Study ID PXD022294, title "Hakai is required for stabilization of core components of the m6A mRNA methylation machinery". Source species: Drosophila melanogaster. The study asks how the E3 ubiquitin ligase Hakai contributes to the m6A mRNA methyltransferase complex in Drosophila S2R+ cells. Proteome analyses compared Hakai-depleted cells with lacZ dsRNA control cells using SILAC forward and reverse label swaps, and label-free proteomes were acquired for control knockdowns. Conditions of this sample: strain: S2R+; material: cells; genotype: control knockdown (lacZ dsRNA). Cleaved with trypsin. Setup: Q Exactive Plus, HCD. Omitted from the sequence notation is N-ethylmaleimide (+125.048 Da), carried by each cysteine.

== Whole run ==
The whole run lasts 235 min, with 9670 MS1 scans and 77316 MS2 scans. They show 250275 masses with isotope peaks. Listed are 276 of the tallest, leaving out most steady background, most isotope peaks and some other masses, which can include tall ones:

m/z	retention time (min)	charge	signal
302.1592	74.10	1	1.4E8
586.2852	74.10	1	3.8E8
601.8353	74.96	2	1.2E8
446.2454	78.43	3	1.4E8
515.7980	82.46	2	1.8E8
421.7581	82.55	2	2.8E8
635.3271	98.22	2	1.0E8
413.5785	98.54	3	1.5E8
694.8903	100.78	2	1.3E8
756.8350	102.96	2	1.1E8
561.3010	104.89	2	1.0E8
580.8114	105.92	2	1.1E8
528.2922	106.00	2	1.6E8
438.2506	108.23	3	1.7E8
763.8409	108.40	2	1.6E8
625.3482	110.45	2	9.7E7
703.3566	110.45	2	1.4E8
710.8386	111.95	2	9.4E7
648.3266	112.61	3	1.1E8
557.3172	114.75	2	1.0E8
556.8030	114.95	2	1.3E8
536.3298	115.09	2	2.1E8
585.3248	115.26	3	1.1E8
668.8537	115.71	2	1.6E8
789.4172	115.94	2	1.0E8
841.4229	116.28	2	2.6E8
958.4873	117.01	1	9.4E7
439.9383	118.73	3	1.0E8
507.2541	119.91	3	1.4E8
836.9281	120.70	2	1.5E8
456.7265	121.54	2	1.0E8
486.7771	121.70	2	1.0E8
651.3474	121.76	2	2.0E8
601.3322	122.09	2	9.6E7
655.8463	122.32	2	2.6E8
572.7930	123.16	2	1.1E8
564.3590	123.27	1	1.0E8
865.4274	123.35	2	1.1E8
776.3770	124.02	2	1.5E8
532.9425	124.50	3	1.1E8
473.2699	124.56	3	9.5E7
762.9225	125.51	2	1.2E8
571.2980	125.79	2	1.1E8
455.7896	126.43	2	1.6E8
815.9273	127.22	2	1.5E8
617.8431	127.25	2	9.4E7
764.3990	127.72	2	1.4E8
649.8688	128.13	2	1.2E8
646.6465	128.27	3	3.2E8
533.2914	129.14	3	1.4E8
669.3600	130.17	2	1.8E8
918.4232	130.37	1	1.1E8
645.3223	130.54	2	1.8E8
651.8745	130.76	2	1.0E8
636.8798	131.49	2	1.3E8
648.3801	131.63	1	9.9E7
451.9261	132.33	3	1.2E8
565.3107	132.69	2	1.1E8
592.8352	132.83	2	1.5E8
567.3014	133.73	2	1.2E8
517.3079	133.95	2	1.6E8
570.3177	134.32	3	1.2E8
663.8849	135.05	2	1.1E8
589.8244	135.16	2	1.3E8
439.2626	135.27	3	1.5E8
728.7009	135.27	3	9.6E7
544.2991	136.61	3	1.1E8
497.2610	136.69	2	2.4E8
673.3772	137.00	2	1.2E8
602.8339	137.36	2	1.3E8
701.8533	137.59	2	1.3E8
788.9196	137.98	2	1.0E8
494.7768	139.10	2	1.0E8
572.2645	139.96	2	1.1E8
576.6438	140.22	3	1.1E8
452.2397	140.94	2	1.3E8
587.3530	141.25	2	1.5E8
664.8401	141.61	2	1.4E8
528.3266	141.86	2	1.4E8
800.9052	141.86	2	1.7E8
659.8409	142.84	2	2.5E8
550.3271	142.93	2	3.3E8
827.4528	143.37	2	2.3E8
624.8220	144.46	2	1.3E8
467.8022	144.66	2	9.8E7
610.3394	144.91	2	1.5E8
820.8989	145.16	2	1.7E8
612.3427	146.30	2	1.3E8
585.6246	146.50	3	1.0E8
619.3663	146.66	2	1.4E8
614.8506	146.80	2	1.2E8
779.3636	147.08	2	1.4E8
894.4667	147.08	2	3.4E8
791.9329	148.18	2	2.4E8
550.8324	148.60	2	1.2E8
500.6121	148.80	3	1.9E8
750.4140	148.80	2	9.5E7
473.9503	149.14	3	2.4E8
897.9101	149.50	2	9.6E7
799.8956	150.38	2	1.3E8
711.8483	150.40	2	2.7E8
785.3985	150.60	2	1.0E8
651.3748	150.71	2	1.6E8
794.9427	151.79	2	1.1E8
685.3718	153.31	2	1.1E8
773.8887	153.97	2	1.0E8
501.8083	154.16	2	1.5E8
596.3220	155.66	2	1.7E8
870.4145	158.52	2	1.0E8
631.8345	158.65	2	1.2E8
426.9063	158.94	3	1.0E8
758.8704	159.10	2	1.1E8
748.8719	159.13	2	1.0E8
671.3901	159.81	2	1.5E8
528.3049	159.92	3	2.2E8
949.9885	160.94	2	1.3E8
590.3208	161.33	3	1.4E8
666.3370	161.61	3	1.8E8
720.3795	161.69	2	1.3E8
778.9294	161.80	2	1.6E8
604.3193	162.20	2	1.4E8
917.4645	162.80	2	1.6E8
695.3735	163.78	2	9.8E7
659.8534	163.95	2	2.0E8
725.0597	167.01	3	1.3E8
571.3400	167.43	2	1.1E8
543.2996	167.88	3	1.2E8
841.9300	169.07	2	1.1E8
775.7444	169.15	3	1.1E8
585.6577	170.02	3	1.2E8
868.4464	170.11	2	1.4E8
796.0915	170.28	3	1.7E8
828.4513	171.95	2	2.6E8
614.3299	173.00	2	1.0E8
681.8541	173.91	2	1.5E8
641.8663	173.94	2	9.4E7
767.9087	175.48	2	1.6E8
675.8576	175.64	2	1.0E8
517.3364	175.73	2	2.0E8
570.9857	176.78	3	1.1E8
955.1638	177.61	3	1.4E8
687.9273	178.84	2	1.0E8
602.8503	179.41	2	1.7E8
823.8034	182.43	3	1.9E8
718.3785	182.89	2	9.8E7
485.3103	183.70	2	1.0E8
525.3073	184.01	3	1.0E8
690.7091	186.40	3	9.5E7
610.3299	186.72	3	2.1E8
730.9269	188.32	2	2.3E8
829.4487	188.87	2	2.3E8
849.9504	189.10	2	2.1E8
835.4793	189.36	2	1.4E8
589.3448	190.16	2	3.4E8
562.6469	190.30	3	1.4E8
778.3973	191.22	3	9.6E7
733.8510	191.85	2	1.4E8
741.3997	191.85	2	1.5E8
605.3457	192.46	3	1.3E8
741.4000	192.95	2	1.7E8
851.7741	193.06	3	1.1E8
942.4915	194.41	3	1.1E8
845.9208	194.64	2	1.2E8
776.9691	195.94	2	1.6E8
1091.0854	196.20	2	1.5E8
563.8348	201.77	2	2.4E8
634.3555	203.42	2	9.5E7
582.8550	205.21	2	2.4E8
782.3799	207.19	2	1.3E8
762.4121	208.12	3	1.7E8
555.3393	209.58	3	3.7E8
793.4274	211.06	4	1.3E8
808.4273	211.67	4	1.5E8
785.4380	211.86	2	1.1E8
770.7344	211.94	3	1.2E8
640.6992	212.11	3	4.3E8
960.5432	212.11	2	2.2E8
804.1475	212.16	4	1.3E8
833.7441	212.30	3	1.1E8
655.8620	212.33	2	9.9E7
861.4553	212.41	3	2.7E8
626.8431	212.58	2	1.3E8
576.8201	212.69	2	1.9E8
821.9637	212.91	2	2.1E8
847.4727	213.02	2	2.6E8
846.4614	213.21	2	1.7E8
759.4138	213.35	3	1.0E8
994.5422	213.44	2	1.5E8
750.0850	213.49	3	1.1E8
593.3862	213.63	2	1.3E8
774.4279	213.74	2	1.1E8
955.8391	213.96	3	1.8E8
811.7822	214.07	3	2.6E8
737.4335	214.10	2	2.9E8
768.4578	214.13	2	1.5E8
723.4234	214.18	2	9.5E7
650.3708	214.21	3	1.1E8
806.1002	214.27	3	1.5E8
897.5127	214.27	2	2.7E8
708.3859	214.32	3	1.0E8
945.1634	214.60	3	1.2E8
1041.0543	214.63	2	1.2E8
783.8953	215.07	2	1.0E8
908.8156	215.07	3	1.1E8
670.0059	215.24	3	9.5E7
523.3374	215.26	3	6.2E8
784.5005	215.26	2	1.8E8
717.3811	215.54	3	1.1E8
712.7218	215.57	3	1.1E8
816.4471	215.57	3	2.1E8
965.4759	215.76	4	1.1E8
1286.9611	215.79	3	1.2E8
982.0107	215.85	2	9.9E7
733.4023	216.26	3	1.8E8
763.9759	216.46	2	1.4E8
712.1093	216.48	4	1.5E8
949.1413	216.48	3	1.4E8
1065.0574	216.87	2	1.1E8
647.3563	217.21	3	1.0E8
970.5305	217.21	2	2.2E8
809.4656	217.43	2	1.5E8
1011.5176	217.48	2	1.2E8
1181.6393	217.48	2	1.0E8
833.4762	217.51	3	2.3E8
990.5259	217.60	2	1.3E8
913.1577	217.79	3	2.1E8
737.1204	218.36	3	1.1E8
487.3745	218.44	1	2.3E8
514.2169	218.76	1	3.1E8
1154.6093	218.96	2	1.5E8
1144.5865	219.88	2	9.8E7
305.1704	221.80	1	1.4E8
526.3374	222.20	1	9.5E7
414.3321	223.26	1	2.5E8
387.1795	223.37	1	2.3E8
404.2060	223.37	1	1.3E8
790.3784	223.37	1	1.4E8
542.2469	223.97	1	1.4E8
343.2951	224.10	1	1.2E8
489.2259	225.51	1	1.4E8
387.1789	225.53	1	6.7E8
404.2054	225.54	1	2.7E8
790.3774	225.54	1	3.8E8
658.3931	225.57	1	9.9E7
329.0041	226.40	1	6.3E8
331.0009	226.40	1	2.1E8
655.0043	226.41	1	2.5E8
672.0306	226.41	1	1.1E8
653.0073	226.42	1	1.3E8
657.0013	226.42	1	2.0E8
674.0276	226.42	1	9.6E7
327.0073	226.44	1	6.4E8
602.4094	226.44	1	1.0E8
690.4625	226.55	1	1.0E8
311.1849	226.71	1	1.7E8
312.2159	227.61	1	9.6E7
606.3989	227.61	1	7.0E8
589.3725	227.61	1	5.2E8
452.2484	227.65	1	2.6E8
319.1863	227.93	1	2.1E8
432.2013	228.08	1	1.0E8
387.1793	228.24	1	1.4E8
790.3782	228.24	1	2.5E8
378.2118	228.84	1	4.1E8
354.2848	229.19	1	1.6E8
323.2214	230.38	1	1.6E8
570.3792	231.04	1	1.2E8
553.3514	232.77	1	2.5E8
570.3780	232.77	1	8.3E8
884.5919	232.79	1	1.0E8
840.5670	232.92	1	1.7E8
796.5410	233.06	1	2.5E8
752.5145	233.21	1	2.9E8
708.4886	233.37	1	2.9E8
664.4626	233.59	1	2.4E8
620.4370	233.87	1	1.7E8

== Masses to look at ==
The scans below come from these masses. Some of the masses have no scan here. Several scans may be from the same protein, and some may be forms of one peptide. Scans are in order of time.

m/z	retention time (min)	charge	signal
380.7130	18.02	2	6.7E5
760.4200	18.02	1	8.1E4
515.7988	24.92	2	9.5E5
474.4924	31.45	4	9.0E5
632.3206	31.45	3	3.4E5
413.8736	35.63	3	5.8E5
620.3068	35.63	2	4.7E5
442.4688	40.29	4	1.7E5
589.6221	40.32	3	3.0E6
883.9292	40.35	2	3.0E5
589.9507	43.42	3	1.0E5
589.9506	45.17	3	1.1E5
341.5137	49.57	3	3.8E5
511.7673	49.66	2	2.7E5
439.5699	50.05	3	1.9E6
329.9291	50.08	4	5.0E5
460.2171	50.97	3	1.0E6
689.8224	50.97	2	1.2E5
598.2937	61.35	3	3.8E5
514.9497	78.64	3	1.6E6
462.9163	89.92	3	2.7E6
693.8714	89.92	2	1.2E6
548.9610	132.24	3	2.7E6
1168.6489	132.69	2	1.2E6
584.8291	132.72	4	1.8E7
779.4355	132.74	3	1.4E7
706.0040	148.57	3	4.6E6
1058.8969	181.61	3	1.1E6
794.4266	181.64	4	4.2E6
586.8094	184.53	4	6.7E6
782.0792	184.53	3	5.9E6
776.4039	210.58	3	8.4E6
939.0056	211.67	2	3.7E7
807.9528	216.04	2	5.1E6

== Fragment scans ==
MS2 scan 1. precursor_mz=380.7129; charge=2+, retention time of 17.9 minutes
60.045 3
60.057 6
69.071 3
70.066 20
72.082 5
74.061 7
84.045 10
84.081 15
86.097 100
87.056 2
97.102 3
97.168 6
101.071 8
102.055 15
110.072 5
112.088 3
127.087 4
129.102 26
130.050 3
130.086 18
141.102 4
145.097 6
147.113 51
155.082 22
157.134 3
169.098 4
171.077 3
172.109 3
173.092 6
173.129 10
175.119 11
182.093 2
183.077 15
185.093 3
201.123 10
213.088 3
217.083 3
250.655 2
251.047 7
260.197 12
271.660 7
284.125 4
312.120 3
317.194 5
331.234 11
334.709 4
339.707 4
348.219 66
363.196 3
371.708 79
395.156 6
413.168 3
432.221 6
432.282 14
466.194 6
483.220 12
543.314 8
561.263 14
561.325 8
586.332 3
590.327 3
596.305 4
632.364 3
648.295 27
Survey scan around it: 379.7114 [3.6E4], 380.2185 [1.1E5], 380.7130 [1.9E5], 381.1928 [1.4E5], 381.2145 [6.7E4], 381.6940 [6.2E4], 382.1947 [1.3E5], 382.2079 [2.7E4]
Peak identities:
74.06  T immonium
84.05  E-H2O immonium
84.08  K-NH3 immonium
86.10  L/I immonium
101.07  a1
102.06  E immonium
129.10  y1-H2O
130.09  y1-NH3
145.10  int(TA-CO)
147.11  y1
155.08  int(TA-H2O)
172.11  a2
173.09  int(TA)
182.09  b2-H2O
183.08  b2-NH3
260.20  y2
312.12  b3-NH3
331.23  y3
371.71  p-H2O 2+
413.17  b4-NH3
432.28  y4
483.22  b5-H2O
543.31  y5-H2O
561.33  y5
596.31  b6-H2O
632.36  y6
Interpretation: QAETAIK
Conf.: 0.99
Could also be: none
Protein: Nucleoprotein TPR (Mgtor, A1Z8P9)

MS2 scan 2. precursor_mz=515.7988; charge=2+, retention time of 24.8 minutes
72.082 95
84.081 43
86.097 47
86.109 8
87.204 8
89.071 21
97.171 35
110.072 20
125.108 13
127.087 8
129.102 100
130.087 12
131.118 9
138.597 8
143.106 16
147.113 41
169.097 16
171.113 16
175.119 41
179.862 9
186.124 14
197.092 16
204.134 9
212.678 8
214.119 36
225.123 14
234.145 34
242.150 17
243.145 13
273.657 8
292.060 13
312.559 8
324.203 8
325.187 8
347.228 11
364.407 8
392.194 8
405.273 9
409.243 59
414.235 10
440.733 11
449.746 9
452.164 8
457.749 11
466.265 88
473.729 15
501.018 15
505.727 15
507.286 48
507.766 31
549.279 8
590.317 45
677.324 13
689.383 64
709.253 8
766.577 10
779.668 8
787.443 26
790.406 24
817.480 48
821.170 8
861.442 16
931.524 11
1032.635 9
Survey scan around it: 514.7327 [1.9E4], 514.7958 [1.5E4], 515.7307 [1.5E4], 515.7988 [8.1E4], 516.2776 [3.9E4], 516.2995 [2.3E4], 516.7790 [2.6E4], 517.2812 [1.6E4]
Peak identities:
72.08  V immonium
84.08  K-NH3 immonium
86.10  L/I immonium
129.10  y1-H2O
130.09  y1-NH3
147.11  y1
186.12  a2
197.09  b2-NH3
214.12  b2
234.15  y2
243.15  int(NK)
324.20  b3-H2O
325.19  b3-NH3
347.23  y3
409.24  y7 2+
457.75  y8-NH3 2+
466.27  y8 2+
507.29  p-NH3 2+
590.32  y5
689.38  y6
817.48  y7
931.52  y8
Interpretation: VNKVNELSK
Conf.: 0.99
Could also be: none
Protein: Nucleoprotein TPR (Mgtor, A1Z8P9)

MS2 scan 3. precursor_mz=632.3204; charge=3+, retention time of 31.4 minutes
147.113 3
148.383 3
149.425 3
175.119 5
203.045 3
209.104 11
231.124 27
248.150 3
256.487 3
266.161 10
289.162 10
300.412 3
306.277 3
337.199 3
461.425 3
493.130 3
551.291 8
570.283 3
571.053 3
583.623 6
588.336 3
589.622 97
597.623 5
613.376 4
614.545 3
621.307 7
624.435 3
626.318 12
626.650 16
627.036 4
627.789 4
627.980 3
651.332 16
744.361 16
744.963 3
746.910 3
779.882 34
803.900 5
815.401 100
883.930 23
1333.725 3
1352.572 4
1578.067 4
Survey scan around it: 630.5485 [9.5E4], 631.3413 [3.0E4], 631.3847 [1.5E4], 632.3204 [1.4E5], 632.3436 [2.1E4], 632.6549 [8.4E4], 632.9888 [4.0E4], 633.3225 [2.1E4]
Peak identities:
175.12  y1
209.10  int(HA)
248.15  b2-H2O
266.16  b2
289.16  y2
337.20  b3
551.29  y9 2+
589.62  y16 3+
626.32  p-H2O 3+
626.65  p-NH3 3+
651.33  y11 2+
744.36  y13 2+
779.88  y14 2+
803.90  b15 2+
815.40  y15 2+
883.93  y16 2+
Interpretation: KHAAADAEAQSLRQENR
Conf.: 0.99
Could also be: none
Protein: Nucleoprotein TPR (Mgtor, A1Z8P9)

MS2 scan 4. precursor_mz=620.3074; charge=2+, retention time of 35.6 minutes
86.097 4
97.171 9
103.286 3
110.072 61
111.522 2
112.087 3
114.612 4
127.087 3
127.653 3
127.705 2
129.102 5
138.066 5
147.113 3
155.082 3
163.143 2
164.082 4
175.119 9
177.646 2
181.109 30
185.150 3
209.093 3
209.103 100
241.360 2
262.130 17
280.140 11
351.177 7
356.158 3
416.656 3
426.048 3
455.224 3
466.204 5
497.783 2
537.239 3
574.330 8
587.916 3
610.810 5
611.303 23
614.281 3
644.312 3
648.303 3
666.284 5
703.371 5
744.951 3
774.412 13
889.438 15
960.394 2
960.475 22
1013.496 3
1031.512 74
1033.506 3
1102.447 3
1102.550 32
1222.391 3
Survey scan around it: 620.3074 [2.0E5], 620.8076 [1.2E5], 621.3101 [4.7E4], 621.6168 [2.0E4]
Peak identities:
86.10  L/I immonium
110.07  H immonium
112.09  R-NH3 immonium
175.12  y1
181.11  a2
209.10  b2
262.13  b3-H2O
280.14  b3
351.18  b4
466.20  b5
537.24  b6
574.33  y5
611.30  p-H2O 2+
666.28  b7
703.37  y6
774.41  y7
889.44  y8
960.48  y9
1013.50  y10-H2O
1031.51  y10
1102.55  y11
Interpretation: HAAADAEAQSLR
Conf.: 0.99
Could also be: none
Protein: Nucleoprotein TPR (Mgtor, A1Z8P9)

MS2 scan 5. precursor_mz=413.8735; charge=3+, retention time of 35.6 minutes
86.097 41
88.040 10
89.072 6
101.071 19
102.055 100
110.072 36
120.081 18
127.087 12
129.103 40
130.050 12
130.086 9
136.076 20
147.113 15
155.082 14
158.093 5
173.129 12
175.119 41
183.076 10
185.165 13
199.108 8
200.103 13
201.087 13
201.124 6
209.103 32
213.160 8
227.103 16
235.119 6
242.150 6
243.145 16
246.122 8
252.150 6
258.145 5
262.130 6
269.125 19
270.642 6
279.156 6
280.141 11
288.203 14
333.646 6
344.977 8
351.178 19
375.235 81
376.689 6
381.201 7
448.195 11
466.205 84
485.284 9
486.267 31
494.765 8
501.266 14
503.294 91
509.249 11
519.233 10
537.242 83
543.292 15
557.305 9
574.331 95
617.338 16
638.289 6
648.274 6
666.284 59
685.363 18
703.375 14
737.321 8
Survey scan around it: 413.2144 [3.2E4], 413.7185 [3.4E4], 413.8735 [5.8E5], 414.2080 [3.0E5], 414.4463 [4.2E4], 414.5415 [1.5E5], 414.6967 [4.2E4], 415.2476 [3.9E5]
The same neutral mass as scan 4, in a different charge state and at about the same time. Shared peaks include that scan's b3, b4, b5, b6, b7, y1, y5 and y6.
Peak identities:
86.10  L/I immonium
88.04  D immonium
101.07  Q immonium
102.06  E immonium
110.07  H immonium
158.09  y1-NH3
173.13  int(SL-CO)
175.12  y1
183.08  int(AE-H2O)
200.10  int(AQ)
201.09  int(AE)
201.12  int(SL)
209.10  b2
243.15  y4-H2O 2+
252.15  y4 2+
262.13  b3-H2O
269.13  b6 2+
279.16  y5-NH3 2+
280.14  b3
288.20  y2
333.65  b7 2+
351.18  b4
375.24  y3
448.20  b5-H2O
466.21  b5
485.28  y4-H2O
486.27  y4-NH3
503.29  y4
509.25  a6
519.23  b6-H2O
537.24  b6
557.31  y5-NH3
574.33  y5
638.29  a7
648.27  b7-H2O
666.28  b7
685.36  y6-H2O
703.38  y6
737.32  b8
Interpretation: HAAADAEAQSLR
Conf.: 0.99
Could also be: none
Protein: Nucleoprotein TPR (Mgtor, A1Z8P9)

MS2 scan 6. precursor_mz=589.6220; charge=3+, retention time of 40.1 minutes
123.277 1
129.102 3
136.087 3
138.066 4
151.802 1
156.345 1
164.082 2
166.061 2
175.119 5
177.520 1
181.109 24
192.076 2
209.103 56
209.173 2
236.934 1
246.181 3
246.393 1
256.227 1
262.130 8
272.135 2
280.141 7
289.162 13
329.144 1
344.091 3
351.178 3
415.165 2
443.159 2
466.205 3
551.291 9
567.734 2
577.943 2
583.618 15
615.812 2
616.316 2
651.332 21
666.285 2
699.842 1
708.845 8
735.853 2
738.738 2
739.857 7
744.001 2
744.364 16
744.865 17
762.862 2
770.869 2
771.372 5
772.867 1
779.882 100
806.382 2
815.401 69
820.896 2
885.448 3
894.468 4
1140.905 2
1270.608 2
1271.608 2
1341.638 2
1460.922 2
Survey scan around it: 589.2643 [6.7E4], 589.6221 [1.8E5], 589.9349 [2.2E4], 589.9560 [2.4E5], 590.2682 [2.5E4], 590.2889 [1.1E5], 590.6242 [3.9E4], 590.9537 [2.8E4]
Compared with scan 3, the neutral mass is about 128.10 Da lighter. Recurring here: scan 3's y1, y2, y9 2+, y11 2+, y13 2+, y14 2+ and y15 2+. Shifted by that mass, divided by the ion's charge: scan 3's b3 to 209.10 (b2 here), b15 2+ to 739.86 (b14 2+ here).
Peak identities:
175.12  y1
181.11  a2
209.10  b2
262.13  b3-H2O
272.14  y2-NH3
280.14  b3
289.16  y2
329.14  int(EAQ)
351.18  b4
466.21  b5
551.29  y9 2+
583.62  p-H2O 3+
615.81  y10 2+
616.32  y10 2+ iso1
651.33  y11 2+
666.29  b7
699.84  y12-H2O 2+
708.85  y12 2+
735.85  y13-NH3 2+
739.86  b14 2+
744.36  y13 2+
744.87  y13 2+ iso1
771.37  y14-NH3 2+
779.88  y14 2+
815.40  y15 2+
885.45  y7-NH3
Interpretation: HAAADAEAQSLRQENR
Conf.: 0.99
Could also be: none
Protein: Nucleoprotein TPR (Mgtor, A1Z8P9)

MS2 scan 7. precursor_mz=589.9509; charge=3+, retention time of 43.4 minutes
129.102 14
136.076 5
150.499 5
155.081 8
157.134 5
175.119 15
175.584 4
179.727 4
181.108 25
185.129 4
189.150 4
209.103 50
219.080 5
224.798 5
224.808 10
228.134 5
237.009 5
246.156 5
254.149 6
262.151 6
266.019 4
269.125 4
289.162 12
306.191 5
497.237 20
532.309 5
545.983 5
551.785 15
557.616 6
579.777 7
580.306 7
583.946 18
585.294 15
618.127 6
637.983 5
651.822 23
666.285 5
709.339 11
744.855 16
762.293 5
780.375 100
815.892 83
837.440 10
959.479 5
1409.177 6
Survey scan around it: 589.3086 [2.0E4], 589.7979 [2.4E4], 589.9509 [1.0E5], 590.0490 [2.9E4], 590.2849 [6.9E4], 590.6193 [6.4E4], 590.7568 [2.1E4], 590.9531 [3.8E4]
Peak identities:
175.12  y1
181.11  a2
209.10  b2
269.13  b6 2+
289.16  y2
551.79  y9 2+
583.95  p-H2O 3+
651.82  y11 2+
666.29  b7
709.34  y12 2+
744.86  y13 2+
780.38  y14 2+
815.89  y15 2+
Interpretation: HAAADAEAQSLRQ[+0.9840]ENR
Conf.: 0.45
Could also be: HAAADAEAQ[+0.9840]SLRQENR, probability 0.45
Protein: Nucleoprotein TPR (Mgtor, A1Z8P9)

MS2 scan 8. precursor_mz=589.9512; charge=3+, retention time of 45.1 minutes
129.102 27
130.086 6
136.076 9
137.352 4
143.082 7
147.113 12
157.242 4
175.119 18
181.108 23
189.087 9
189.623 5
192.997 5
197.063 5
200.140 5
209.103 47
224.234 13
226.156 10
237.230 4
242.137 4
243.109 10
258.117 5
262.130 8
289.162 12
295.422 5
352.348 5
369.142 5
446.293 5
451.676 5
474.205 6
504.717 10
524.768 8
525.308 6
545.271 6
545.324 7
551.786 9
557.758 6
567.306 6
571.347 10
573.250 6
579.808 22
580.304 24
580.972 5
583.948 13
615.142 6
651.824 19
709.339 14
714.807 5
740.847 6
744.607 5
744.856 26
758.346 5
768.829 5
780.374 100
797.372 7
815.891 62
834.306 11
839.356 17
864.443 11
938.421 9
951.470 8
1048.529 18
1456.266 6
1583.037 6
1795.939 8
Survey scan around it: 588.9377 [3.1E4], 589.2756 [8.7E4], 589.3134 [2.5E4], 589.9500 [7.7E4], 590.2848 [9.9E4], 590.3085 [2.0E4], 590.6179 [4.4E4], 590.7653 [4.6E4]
Peak identities:
143.08  int(AA)
175.12  y1
181.11  a2
209.10  b2
262.13  b3-H2O
289.16  y2
551.79  y9 2+
583.95  p-H2O 3+
651.82  y11 2+
709.34  y12 2+
744.86  y13 2+
780.37  y14 2+
797.37  b15 2+
815.89  y15 2+
Interpretation: HAAADAEAQ[+0.9840]SLRQENR
Conf.: 0.50
Could also be: HAAADAEAQSLRQ[+0.9840]ENR, probability 0.40
Protein: Nucleoprotein TPR (Mgtor, A1Z8P9)

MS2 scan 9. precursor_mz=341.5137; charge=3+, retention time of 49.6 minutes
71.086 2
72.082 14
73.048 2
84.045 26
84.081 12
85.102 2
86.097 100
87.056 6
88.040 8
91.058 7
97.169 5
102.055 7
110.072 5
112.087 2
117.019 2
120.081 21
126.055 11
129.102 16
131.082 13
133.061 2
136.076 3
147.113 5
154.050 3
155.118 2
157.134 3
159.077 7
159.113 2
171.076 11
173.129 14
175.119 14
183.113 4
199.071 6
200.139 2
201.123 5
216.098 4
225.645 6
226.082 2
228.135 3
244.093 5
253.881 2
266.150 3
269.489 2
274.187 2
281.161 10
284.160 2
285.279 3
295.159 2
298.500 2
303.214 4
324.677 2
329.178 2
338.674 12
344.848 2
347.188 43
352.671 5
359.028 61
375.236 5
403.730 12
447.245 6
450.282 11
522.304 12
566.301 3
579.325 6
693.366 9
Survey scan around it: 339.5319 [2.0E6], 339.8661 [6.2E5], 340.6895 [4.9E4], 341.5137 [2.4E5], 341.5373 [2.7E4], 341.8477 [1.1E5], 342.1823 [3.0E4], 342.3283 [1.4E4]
Peak identities:
84.05  E-H2O immonium
84.08  K-NH3 immonium
86.10  L/I immonium
87.06  N immonium
102.06  a1
112.09  R-NH3 immonium
120.08  F immonium
173.13  int(SI-CO)
175.12  y1
183.11  int(SI-H2O)
199.07  b2-H2O
200.14  int(IN-CO)
201.12  int(SI)
216.10  int(NE-CO)
225.65  y3 2+
226.08  int(NE-H2O)
228.14  int(IN)
244.09  int(NE)
269.49  y6 3+
281.16  y4-H2O 2+
298.50  y7 3+
303.21  y2
338.67  y5-NH3 2+
347.19  y5 2+
403.73  y6 2+
447.25  y7 2+
450.28  y3
579.33  y4
693.37  y5
Interpretation: ESINEFKR
Conf.: 0.99
Could also be: none
Protein: Nucleoprotein TPR (Mgtor, A1Z8P9)

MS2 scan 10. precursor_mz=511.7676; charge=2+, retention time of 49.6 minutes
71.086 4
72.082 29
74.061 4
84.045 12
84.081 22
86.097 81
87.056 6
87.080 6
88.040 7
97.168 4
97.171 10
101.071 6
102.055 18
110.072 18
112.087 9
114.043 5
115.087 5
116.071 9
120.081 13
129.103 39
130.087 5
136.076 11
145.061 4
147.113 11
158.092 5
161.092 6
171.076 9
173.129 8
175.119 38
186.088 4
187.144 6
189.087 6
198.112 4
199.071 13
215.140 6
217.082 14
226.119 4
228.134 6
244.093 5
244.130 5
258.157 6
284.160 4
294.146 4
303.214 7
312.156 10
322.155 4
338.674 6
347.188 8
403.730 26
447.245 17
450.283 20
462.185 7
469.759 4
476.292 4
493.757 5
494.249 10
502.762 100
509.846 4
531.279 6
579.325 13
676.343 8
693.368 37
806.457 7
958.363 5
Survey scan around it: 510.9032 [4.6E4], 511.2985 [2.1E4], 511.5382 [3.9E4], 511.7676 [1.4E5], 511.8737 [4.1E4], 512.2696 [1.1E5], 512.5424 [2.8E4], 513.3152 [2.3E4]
The same neutral mass as scan 9, in a different charge state and at about the same time. Shared peaks include that scan's y1, y2, y3, y4, y5, y5 2+, y6 2+ and y7 2+.
Peak identities:
84.05  E-H2O immonium
84.08  K-NH3 immonium
86.10  L/I immonium
87.06  N immonium
102.06  a1
112.09  R-NH3 immonium
120.08  F immonium
158.09  y1-NH3
175.12  y1
189.09  a2
199.07  b2-H2O
217.08  b2
228.13  int(IN)
244.09  int(NE)
303.21  y2
312.16  b3-H2O
338.67  y5-NH3 2+
347.19  y5 2+
403.73  y6 2+
447.25  y7 2+
450.28  y3
502.76  p-H2O 2+
579.33  y4
676.34  y5-NH3
693.37  y5
806.46  y6
Interpretation: ESINEFKR
Conf.: 0.99
Could also be: none
Protein: Nucleoprotein TPR (Mgtor, A1Z8P9)

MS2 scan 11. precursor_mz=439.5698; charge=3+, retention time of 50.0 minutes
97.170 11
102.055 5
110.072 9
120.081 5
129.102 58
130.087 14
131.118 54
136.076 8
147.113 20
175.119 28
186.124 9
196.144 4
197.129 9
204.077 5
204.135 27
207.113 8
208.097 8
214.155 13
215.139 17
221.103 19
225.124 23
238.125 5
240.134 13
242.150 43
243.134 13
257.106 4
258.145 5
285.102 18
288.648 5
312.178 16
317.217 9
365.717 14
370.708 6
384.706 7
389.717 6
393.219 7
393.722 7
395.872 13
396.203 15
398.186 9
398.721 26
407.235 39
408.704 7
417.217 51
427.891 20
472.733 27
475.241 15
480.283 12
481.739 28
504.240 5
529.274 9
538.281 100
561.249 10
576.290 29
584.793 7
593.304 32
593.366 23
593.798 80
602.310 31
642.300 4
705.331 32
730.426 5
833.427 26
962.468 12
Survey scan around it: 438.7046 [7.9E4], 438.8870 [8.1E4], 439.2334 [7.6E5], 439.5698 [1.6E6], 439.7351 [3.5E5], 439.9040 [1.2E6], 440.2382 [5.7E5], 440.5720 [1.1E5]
Peak identities:
102.06  E immonium
110.07  H immonium
136.08  Y immonium
175.12  y1
214.16  a2
215.14  int(IE-CO)
225.12  b2-NH3
238.13  y3 2+
240.13  int(EK-H2O)
242.15  b2
243.13  int(IE)
258.15  int(EK)
288.65  y4 2+
312.18  y2
408.70  y6-NH3 2+
417.22  y6 2+
472.73  y7-H2O 2+
475.24  y3
481.74  y7 2+
529.27  y8-H2O 2+
538.28  y8 2+
576.29  y4
593.30  y9-H2O 2+
593.80  y9-NH3 2+
602.31  y9 2+
705.33  y5
833.43  y6
962.47  y7
Interpretation: LQIEKETYHR
Conf.: 0.99
Could also be: none
Protein: Nucleoprotein TPR (Mgtor, A1Z8P9)

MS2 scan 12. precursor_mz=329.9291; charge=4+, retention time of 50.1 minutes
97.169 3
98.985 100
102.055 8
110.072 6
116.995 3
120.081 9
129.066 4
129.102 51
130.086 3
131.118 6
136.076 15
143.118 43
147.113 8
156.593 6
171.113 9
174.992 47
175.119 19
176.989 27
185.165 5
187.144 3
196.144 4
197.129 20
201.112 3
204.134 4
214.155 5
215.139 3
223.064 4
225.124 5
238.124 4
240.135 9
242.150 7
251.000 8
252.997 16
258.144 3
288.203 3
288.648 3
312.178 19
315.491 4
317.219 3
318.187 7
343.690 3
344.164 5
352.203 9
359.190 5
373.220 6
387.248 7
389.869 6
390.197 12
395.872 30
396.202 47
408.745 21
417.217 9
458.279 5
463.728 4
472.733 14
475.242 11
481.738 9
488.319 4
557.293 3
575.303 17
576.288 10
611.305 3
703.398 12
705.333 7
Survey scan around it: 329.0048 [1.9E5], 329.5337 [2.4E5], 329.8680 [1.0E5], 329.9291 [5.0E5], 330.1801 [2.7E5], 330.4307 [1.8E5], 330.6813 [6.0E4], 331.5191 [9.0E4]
The same neutral mass as scan 11, at another charge and at about the same time. The peaks in common include that scan's y2, y3, y3 2+, y4, y4 2+, y5, y6 2+ and y7 2+.
Peak identities:
102.06  E immonium
110.07  H immonium
136.08  Y immonium
156.59  y2 2+
175.12  y1
214.16  a2
225.12  b2-NH3
238.12  y3 2+
242.15  b2
288.65  y4 2+
312.18  y2
344.16  y5-H2O 2+
359.19  y8 3+
417.22  y6 2+
472.73  y7-H2O 2+
475.24  y3
481.74  y7 2+
576.29  y4
705.33  y5
Interpretation: LQIEKETYHR
Conf.: 0.99
Could also be: none
Protein: Nucleoprotein TPR (Mgtor, A1Z8P9)

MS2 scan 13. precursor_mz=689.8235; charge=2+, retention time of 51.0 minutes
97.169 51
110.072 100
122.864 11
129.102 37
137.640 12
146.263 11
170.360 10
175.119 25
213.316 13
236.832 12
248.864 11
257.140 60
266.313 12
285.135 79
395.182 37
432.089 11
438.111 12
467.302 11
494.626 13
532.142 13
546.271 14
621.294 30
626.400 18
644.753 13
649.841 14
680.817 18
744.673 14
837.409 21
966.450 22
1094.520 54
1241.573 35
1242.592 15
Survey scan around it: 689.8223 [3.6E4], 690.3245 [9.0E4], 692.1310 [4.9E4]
Peak identities:
110.07  H immonium
175.12  y1
257.14  a2
285.14  b2
395.18  b3-H2O
621.29  y9 2+
680.82  p-H2O 2+
837.41  y6
966.45  y7
1094.52  y8
1241.57  y9
Interpretation: HFQEEEEKFR
Conf.: 0.99
Could also be: none
Protein: Nucleoprotein TPR (Mgtor, A1Z8P9)

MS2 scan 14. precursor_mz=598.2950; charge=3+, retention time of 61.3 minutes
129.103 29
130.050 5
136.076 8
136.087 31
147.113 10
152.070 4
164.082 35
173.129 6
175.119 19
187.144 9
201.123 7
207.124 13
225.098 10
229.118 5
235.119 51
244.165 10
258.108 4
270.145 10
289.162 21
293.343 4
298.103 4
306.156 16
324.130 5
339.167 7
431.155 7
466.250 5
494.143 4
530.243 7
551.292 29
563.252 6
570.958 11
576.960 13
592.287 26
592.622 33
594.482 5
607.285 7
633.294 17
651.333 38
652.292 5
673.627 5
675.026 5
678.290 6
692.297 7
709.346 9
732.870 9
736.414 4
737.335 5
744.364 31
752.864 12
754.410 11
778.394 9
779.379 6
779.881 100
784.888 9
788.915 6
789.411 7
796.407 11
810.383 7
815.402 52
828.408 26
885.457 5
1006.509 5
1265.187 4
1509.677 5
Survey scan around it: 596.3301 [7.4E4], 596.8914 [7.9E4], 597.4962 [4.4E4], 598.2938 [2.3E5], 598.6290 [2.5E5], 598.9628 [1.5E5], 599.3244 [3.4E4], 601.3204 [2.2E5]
Compared with scan 6, the neutral mass is about 26.02 Da heavier. Recurring here: that scan's y1, y2, y9 2+, y11 2+, y13 2+, y14 2+ and y15 2+. Moved by the same mass, divided by the ion's charge: scan 6's b2 to 235.12, b3 to 306.16, b7 to 692.30, b14 2+ to 752.86.
Peak identities:
136.09  a1
164.08  b1
173.13  int(SL-CO)
175.12  y1
201.12  int(SL)
207.12  a2
235.12  b2
258.11  int(QE)
289.16  y2
306.16  b3
551.29  y9 2+
592.29  p-H2O 3+
592.62  p-NH3 3+
651.33  y11 2+
692.30  b7
744.36  y13 2+
752.86  b14 2+
779.88  y14 2+
815.40  y15 2+
885.46  y7-NH3
Interpretation: [+26.0157]-HAAADAEAQSLRQENR
Conf.: 0.85
Could also be: other, probability 0.15
Protein: Nucleoprotein TPR (Mgtor, A1Z8P9)

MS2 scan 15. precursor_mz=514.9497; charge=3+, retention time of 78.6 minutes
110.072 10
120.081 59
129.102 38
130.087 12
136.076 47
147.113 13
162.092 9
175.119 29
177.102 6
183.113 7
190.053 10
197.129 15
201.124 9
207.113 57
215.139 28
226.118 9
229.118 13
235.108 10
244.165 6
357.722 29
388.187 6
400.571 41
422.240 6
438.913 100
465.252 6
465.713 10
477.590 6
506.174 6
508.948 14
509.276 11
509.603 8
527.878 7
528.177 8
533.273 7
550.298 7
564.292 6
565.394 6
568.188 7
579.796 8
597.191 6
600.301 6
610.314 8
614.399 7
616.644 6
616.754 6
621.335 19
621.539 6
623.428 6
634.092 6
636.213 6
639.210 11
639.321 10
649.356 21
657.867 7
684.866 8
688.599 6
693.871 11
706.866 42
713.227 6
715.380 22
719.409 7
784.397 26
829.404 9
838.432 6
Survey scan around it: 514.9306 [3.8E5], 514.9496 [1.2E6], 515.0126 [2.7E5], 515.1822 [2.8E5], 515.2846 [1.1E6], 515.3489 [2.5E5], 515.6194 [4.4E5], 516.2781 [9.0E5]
Peak identities:
175.12  y1
201.12  a2
229.12  b2
357.72  y6 2+
400.57  y10 3+
422.24  y7 2+
438.91  y11 3+
508.95  p-H2O 3+
509.28  p-NH3 3+
649.36  y11-NH3 2+
657.87  y11 2+
684.87  b12 2+
706.87  y12-NH3 2+
715.38  y12 2+
829.40  b7
Interpretation: LDDTVRELAAQRR
Conf.: 0.65
Could also be: other, probability 0.35
Protein: Nucleoprotein TPR (Mgtor, A1Z8P9), if the peptide is right

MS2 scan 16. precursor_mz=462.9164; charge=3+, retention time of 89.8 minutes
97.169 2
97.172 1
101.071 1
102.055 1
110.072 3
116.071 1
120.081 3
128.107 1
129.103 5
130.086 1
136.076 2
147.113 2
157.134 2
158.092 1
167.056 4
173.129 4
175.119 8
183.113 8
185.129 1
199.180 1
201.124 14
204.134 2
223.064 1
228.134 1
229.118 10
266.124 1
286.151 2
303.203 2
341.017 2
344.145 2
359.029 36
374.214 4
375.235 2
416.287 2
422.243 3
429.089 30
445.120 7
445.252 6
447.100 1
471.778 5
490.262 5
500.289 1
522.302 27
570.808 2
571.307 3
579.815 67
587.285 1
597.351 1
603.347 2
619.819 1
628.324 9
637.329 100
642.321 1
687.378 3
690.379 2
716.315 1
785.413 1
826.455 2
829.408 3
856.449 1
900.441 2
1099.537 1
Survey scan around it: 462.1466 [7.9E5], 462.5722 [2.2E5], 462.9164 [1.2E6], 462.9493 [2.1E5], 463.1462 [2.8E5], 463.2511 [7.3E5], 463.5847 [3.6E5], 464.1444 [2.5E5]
Peak identities:
101.07  Q immonium
102.06  E immonium
157.13  int(LA-CO)
158.09  y1-NH3
175.12  y1
185.13  int(LA)
201.12  a2
229.12  b2
286.15  y2-NH3
344.15  b3
374.21  y3
422.24  y7 2+
445.25  y4
471.78  y8 2+
522.30  y9 2+
570.81  y10-H2O 2+
571.31  y10-NH3 2+
579.82  y10 2+
628.32  y11-H2O 2+
637.33  y11 2+
687.38  y6
826.46  y7-NH3
829.41  b7
Interpretation: LDDTVRELAAQR
Conf.: 0.99
Could also be: none
Protein: Nucleoprotein TPR (Mgtor, A1Z8P9)

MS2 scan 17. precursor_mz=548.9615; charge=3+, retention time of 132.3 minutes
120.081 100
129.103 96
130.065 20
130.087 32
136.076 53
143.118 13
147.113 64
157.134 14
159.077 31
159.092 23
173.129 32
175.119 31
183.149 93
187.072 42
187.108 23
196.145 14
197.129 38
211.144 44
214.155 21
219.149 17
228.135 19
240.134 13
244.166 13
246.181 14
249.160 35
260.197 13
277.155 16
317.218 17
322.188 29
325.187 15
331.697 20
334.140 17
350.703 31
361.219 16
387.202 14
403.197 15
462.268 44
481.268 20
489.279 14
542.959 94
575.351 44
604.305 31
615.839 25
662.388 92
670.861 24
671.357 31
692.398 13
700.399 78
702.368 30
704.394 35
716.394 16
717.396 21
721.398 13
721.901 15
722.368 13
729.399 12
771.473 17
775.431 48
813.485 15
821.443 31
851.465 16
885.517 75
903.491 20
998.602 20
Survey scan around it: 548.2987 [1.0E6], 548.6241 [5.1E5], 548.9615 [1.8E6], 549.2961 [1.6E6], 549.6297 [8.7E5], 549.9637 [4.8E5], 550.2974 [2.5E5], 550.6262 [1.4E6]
Peak identities:
159.09  W immonium
175.12  y1
214.16  a2
361.22  y3
462.27  y4
542.96  p-H2O 3+
575.35  y5
702.37  y12 2+
704.39  y6
775.43  y7
903.49  y8
Interpretation: QLADKWQAELTSVR
Conf.: 0.99
Could also be: none
Protein: Nucleoprotein TPR (Mgtor, A1Z8P9)

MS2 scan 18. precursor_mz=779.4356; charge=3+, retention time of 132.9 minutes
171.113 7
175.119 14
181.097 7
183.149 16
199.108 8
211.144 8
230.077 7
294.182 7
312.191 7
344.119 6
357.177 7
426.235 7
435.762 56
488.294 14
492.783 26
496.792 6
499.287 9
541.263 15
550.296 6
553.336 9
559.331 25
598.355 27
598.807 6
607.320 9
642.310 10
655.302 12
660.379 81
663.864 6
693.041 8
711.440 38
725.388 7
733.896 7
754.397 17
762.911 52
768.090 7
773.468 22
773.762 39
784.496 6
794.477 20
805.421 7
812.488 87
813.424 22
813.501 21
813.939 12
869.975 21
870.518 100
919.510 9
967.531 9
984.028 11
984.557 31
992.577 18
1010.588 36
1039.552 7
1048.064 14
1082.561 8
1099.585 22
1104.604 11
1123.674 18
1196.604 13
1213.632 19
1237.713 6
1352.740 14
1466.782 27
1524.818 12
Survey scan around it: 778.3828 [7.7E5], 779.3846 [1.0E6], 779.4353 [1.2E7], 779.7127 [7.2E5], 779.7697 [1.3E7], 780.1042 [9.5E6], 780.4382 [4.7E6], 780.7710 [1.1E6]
Peak identities:
171.11  int(TP-CO)
175.12  y1
181.10  int(TP-H2O)
183.15  int(PI-CO)
199.11  int(TP)
211.14  int(PI)
230.08  int(ND)
294.18  int(LTP-H2O)
312.19  int(LTP)
344.12  int(NDN)
357.18  int(QEV)
426.24  int(PTLN)
435.76  y8 2+
488.29  y4
492.78  y9 2+
496.79  b9-H2O 2+
499.29  b4
541.26  int(PTLND)
550.30  y10 2+
553.34  b10-H2O 2+
559.33  y5
598.36  b5
598.81  y11-NH3 2+
607.32  y11 2+
655.30  int(PTLNDN)
660.38  y6
663.86  y12 2+
711.44  b6
725.39  b13-NH3 2+
733.90  b13 2+
754.40  y14-NH3 2+
762.91  y14 2+
773.47  y7
773.76  p-NH3 3+
784.50  a7
794.48  b7-H2O
812.49  b7
869.98  y16 2+
870.52  y8
919.51  y17 2+
967.53  y9-NH3
984.03  y18 2+
984.56  y9
992.58  b9-H2O
1010.59  b9
1039.55  y19-NH3 2+
1048.06  y19 2+
1082.56  y10-NH3
1099.59  y10
1104.60  y20 2+
1123.67  b10
1196.60  y11-NH3
1213.63  y11
1237.71  b11
1352.74  b12
1466.78  b13
1524.82  y14
Interpretation: KLQEVLTPTLNDNPITAANKR
Conf.: 0.99
Could also be: none
Protein: Nucleoprotein TPR (Mgtor, A1Z8P9)

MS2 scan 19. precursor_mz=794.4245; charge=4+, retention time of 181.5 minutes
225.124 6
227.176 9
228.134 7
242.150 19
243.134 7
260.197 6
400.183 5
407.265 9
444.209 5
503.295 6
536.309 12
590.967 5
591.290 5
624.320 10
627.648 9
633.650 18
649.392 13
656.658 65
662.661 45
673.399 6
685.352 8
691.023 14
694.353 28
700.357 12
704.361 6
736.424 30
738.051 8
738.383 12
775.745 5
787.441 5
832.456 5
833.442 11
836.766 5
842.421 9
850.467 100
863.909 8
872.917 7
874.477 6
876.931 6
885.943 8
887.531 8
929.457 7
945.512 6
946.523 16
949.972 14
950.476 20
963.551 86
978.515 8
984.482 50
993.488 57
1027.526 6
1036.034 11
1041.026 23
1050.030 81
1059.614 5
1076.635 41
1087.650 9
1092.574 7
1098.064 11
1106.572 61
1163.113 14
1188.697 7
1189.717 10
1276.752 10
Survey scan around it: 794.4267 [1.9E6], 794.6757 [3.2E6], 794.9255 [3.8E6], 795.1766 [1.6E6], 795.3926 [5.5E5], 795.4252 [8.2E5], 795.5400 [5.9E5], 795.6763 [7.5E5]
Peak identities:
225.12  b2-NH3
227.18  int(LL)
228.13  int(LN)
242.15  b2
243.13  int(IE)
260.20  y2
407.27  y3
444.21  int(NSLE)
536.31  y4
590.97  b14 3+
633.65  b15 3+
649.39  y5
662.66  b16 3+
700.36  b17 3+
736.42  y6
738.05  b18 3+
738.38  b18 3+ iso1
775.75  b19 3+
832.46  y7-H2O
833.44  y7-NH3
842.42  b13 2+
850.47  y7
874.48  y15 2+
876.93  b14-H2O 2+
885.94  b14 2+
946.52  y8-NH3
949.97  b15 2+
950.48  b15 2+ iso1
963.55  y8
978.52  y24 3+
984.48  b16-H2O 2+
993.49  b16 2+
1041.03  b17-H2O 2+
1050.03  b17 2+
1059.61  y9-NH3
1076.64  y9
1098.06  b18-NH3 2+
1106.57  b18 2+
1163.11  b19 2+
1189.72  y10
1276.75  y11
Interpretation: LQIEKETYHREQQSQSLLLNSLEFIK
Conf.: 0.99
Could also be: none
Protein: Nucleoprotein TPR (Mgtor, A1Z8P9)

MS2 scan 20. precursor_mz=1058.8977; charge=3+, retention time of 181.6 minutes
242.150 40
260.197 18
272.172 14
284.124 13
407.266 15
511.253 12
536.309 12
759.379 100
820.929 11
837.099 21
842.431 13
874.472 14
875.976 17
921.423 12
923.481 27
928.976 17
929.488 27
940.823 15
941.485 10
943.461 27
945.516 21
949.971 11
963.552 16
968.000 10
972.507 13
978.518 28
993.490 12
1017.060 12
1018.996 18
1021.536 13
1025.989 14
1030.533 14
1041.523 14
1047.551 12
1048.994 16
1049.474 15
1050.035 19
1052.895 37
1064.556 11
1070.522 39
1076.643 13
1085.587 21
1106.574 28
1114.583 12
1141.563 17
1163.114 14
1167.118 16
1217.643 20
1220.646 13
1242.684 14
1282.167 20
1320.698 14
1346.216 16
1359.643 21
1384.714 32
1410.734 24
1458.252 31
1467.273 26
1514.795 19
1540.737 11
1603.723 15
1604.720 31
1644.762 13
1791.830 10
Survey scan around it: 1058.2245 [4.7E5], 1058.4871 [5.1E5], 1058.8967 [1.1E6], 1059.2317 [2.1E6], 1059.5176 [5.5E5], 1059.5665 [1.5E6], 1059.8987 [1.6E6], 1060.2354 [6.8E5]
The same neutral mass as scan 19, in a different charge state and at about the same time. The peaks in common include that scan's b18 2+, b19 2+, y2, y3, y4, y8, y9 and y24 3+.
Peak identities:
242.15  b2
260.20  y2
407.27  y3
536.31  y4
842.43  b13 2+
940.82  y23 3+
949.97  b15 2+
963.55  y8
978.52  y24 3+
993.49  b16 2+
1017.06  y17 2+
1041.52  b17-NH3 2+
1050.04  b17 2+
1052.90  p-H2O 3+
1076.64  y9
1085.59  y18 2+
1106.57  b18 2+
1163.11  b19 2+
1167.12  y19 2+
1217.64  y20 2+
1282.17  y21 2+
1346.22  y22 2+
1384.71  b23 2+
1410.73  y23 2+
1458.25  b24 2+
1467.27  y24 2+
1514.80  b25 2+
Interpretation: LQIEKETYHREQQSQSLLLNSLEFIK
Conf.: 0.99
Could also be: none
Protein: Nucleoprotein TPR (Mgtor, A1Z8P9)

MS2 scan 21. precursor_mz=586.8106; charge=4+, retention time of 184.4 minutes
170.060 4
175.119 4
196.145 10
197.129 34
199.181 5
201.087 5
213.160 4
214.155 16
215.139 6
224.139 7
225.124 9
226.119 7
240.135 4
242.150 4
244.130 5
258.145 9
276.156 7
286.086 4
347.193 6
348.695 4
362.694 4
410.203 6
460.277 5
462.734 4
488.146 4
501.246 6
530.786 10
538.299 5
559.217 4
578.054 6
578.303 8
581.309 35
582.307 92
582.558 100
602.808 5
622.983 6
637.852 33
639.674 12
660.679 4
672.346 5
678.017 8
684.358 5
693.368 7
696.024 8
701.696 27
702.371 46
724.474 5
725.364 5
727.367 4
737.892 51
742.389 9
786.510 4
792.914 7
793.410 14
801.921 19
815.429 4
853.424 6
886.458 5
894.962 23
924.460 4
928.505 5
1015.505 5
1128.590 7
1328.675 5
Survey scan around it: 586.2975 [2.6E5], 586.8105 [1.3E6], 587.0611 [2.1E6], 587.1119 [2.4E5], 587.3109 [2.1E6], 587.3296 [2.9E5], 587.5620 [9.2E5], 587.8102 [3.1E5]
Peak identities:
197.13  int(LT-H2O)
201.09  int(AE)
214.16  a2
215.14  int(LT)
224.14  b2-H2O
225.12  b2-NH3
242.15  b2
244.13  int(DK)
258.15  y2-H2O
276.16  y2
347.19  y3
362.69  b6-H2O 2+
410.20  b4-H2O
460.28  y4
462.73  b8-NH3 2+
501.25  int(ADKW)
530.79  y9 2+
538.30  b5-H2O
581.31  y10 2+
582.31  p-H2O 4+
582.56  p-NH3 4+
637.85  y11 2+
639.67  y16 3+
678.02  y17 3+
693.37  y12-H2O 2+
701.70  y18 3+
702.37  y12 2+
725.36  b6-NH3
727.37  b13-NH3 2+
737.89  y13 2+
742.39  b6
792.91  y14-H2O 2+
793.41  y14-NH3 2+
801.92  y14 2+
853.42  b7-NH3
894.96  y15 2+
924.46  b8-NH3
Interpretation: QLADKWQAELTSVREELAEK
Conf.: 0.99
Could also be: none
Protein: Nucleoprotein TPR (Mgtor, A1Z8P9)

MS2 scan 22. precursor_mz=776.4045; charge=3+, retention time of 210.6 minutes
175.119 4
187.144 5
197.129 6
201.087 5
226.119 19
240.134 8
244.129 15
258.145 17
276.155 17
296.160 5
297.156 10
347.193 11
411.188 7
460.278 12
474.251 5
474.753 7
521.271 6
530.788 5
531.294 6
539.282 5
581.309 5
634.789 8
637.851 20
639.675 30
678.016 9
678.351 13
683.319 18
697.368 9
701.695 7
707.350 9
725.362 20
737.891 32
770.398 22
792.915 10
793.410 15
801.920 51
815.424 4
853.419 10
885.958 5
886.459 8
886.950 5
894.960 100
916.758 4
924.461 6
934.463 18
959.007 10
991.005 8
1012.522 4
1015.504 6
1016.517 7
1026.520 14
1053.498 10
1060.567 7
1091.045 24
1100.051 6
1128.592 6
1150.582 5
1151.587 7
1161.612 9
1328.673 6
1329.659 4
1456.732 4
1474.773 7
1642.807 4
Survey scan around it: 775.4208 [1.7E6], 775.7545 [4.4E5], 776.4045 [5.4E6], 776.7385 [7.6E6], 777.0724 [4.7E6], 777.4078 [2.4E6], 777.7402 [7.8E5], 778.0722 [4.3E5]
Relative to scan 21, the neutral mass is about 17.02 Da lighter. Shared peaks include that scan's y9 2+, y10 2+, y11 2+, y13 2+, y14 2+, y15 2+, y17 3+ and y18 3+. Shifted by that mass: scan 21's b6 to 725.36.
Peak identities:
197.13  a2
201.09  int(AE)
244.13  int(DK)
258.15  y2-H2O
276.16  y2
296.16  b3
347.19  y3
411.19  b4
460.28  y4
521.27  b5-H2O
530.79  y9 2+
531.29  y9 2+ iso1
539.28  b5
581.31  y10 2+
637.85  y11 2+
678.02  y17 3+
678.35  y17 3+ iso1
697.37  a6
701.70  y18 3+
707.35  b6-H2O
725.36  b6
737.89  y13 2+
770.40  p-H2O 3+
792.92  y14-H2O 2+
793.41  y14-NH3 2+
801.92  y14 2+
853.42  b7
885.96  y15-H2O 2+
886.46  y15-H2O 2+ iso1
894.96  y15 2+
924.46  b8
934.46  b16 2+
959.01  y16 2+
991.01  b17 2+
1016.52  y17 2+
1026.52  b18 2+
1053.50  b9
1060.57  y9
1091.05  b19 2+
1161.61  y10
1474.77  y13
Interpretation: [-17.0265]-QLADKWQAELTSVREELAEK
Conf.: 0.99
Could also be: none
Protein: Nucleoprotein TPR (Mgtor, A1Z8P9)

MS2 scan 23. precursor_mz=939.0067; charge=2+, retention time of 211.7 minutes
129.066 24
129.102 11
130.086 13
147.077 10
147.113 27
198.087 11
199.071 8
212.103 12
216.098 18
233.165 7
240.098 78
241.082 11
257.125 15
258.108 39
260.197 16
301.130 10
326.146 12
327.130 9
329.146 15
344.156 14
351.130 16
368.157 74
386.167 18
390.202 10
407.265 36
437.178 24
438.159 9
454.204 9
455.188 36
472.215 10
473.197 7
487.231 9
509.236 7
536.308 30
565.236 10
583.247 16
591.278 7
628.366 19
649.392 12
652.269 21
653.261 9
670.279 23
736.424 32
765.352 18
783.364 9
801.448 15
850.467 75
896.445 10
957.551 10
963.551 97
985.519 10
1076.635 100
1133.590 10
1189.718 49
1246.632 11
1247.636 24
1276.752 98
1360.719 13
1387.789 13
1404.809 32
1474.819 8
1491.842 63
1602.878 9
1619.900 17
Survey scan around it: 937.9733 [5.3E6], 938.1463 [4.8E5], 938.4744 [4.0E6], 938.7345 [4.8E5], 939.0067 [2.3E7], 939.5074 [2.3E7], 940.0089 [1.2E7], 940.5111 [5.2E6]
Against scan 19, this peptide measures about 1297.67 Da lighter. Recurring here: that scan's y4, y5, y6, y7, y8, y9, y10 and y11.
Peak identities:
129.10  y1-H2O
130.09  y1-NH3
147.11  y1
198.09  int(QS-H2O)
216.10  int(QS)
240.10  b2-H2O
241.08  b2-NH3
257.13  int(QQ)
258.11  b2
260.20  y2
326.15  int(QQS-H2O)
344.16  int(QQS)
368.16  b3-H2O
386.17  b3
390.20  int(LEF)
407.27  y3
455.19  b4-H2O
472.22  int(QQSQ)
473.20  b4
536.31  y4
583.25  b5-H2O
649.39  y5
670.28  b6-H2O
736.42  y6
783.36  b7-H2O
801.45  y14-H2O 2+
850.47  y7
896.45  b8-H2O
963.55  y8
1076.64  y9
1189.72  y10
1276.75  y11
1387.79  y12-NH3
1404.81  y12
1474.82  y13-NH3
1491.84  y13
1602.88  y14-NH3
1619.90  y14
Interpretation: EQQSQSLLLNSLEFIK
Conf.: 0.99
Could also be: none
Protein: Nucleoprotein TPR (Mgtor, A1Z8P9)

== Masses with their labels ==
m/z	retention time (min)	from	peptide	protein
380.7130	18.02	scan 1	QAETAIK	Mgtor
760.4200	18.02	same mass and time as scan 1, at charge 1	QAETAIK	Mgtor
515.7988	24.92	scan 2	VNKVNELSK	Mgtor
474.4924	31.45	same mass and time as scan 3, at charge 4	KHAAADAEAQSLRQENR	Mgtor
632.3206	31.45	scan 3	KHAAADAEAQSLRQENR	Mgtor
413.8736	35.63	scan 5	HAAADAEAQSLR	Mgtor
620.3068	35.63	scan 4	HAAADAEAQSLR	Mgtor
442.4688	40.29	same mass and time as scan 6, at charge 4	HAAADAEAQSLRQENR	Mgtor
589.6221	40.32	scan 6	HAAADAEAQSLRQENR	Mgtor
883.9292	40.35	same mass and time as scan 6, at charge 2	HAAADAEAQSLRQENR	Mgtor
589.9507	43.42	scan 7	HAAADAEAQSLRQ[+0.9840]ENR (site uncertain)	Mgtor
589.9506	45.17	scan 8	HAAADAEAQ[+0.9840]SLRQENR (site uncertain)	Mgtor
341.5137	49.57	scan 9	ESINEFKR	Mgtor
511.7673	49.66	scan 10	ESINEFKR	Mgtor
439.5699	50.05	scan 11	LQIEKETYHR	Mgtor
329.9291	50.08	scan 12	LQIEKETYHR	Mgtor
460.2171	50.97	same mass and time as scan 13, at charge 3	HFQEEEEKFR	Mgtor
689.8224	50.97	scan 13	HFQEEEEKFR	Mgtor
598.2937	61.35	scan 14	[+26.0157]-HAAADAEAQSLRQENR	Mgtor
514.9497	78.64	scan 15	LDDTVRELAAQRR (uncertain)	Mgtor, if the peptide is right
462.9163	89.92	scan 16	LDDTVRELAAQR	Mgtor
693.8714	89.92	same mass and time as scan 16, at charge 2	LDDTVRELAAQR	Mgtor
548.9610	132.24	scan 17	QLADKWQAELTSVR	Mgtor
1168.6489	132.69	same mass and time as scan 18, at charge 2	KLQEVLTPTLNDNPITAANKR	Mgtor
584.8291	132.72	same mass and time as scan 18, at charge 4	KLQEVLTPTLNDNPITAANKR	Mgtor
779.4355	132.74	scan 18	KLQEVLTPTLNDNPITAANKR	Mgtor
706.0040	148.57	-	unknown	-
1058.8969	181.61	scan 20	LQIEKETYHREQQSQSLLLNSLEFIK	Mgtor
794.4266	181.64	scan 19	LQIEKETYHREQQSQSLLLNSLEFIK	Mgtor
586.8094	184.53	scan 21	QLADKWQAELTSVREELAEK	Mgtor
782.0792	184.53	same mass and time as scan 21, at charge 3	QLADKWQAELTSVREELAEK	Mgtor
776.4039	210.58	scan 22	[-17.0265]-QLADKWQAELTSVREELAEK	Mgtor
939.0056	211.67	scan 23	EQQSQSLLLNSLEFIK	Mgtor
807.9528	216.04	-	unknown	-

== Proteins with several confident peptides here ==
- Scans 1, 2, 3, 4, 5, 6, 7, 8, 9, 10, 11, 12, 13, 14, 16, 17, 18, 19, 20, 21, 22 and 23: 14 peptides of Nucleoprotein TPR (Mgtor, A1Z8P9). These scans cover residues 771-787, 796-821, 839-850, 852-876 and 883-932 of its 2346 residues. Scan 15 may belong here too.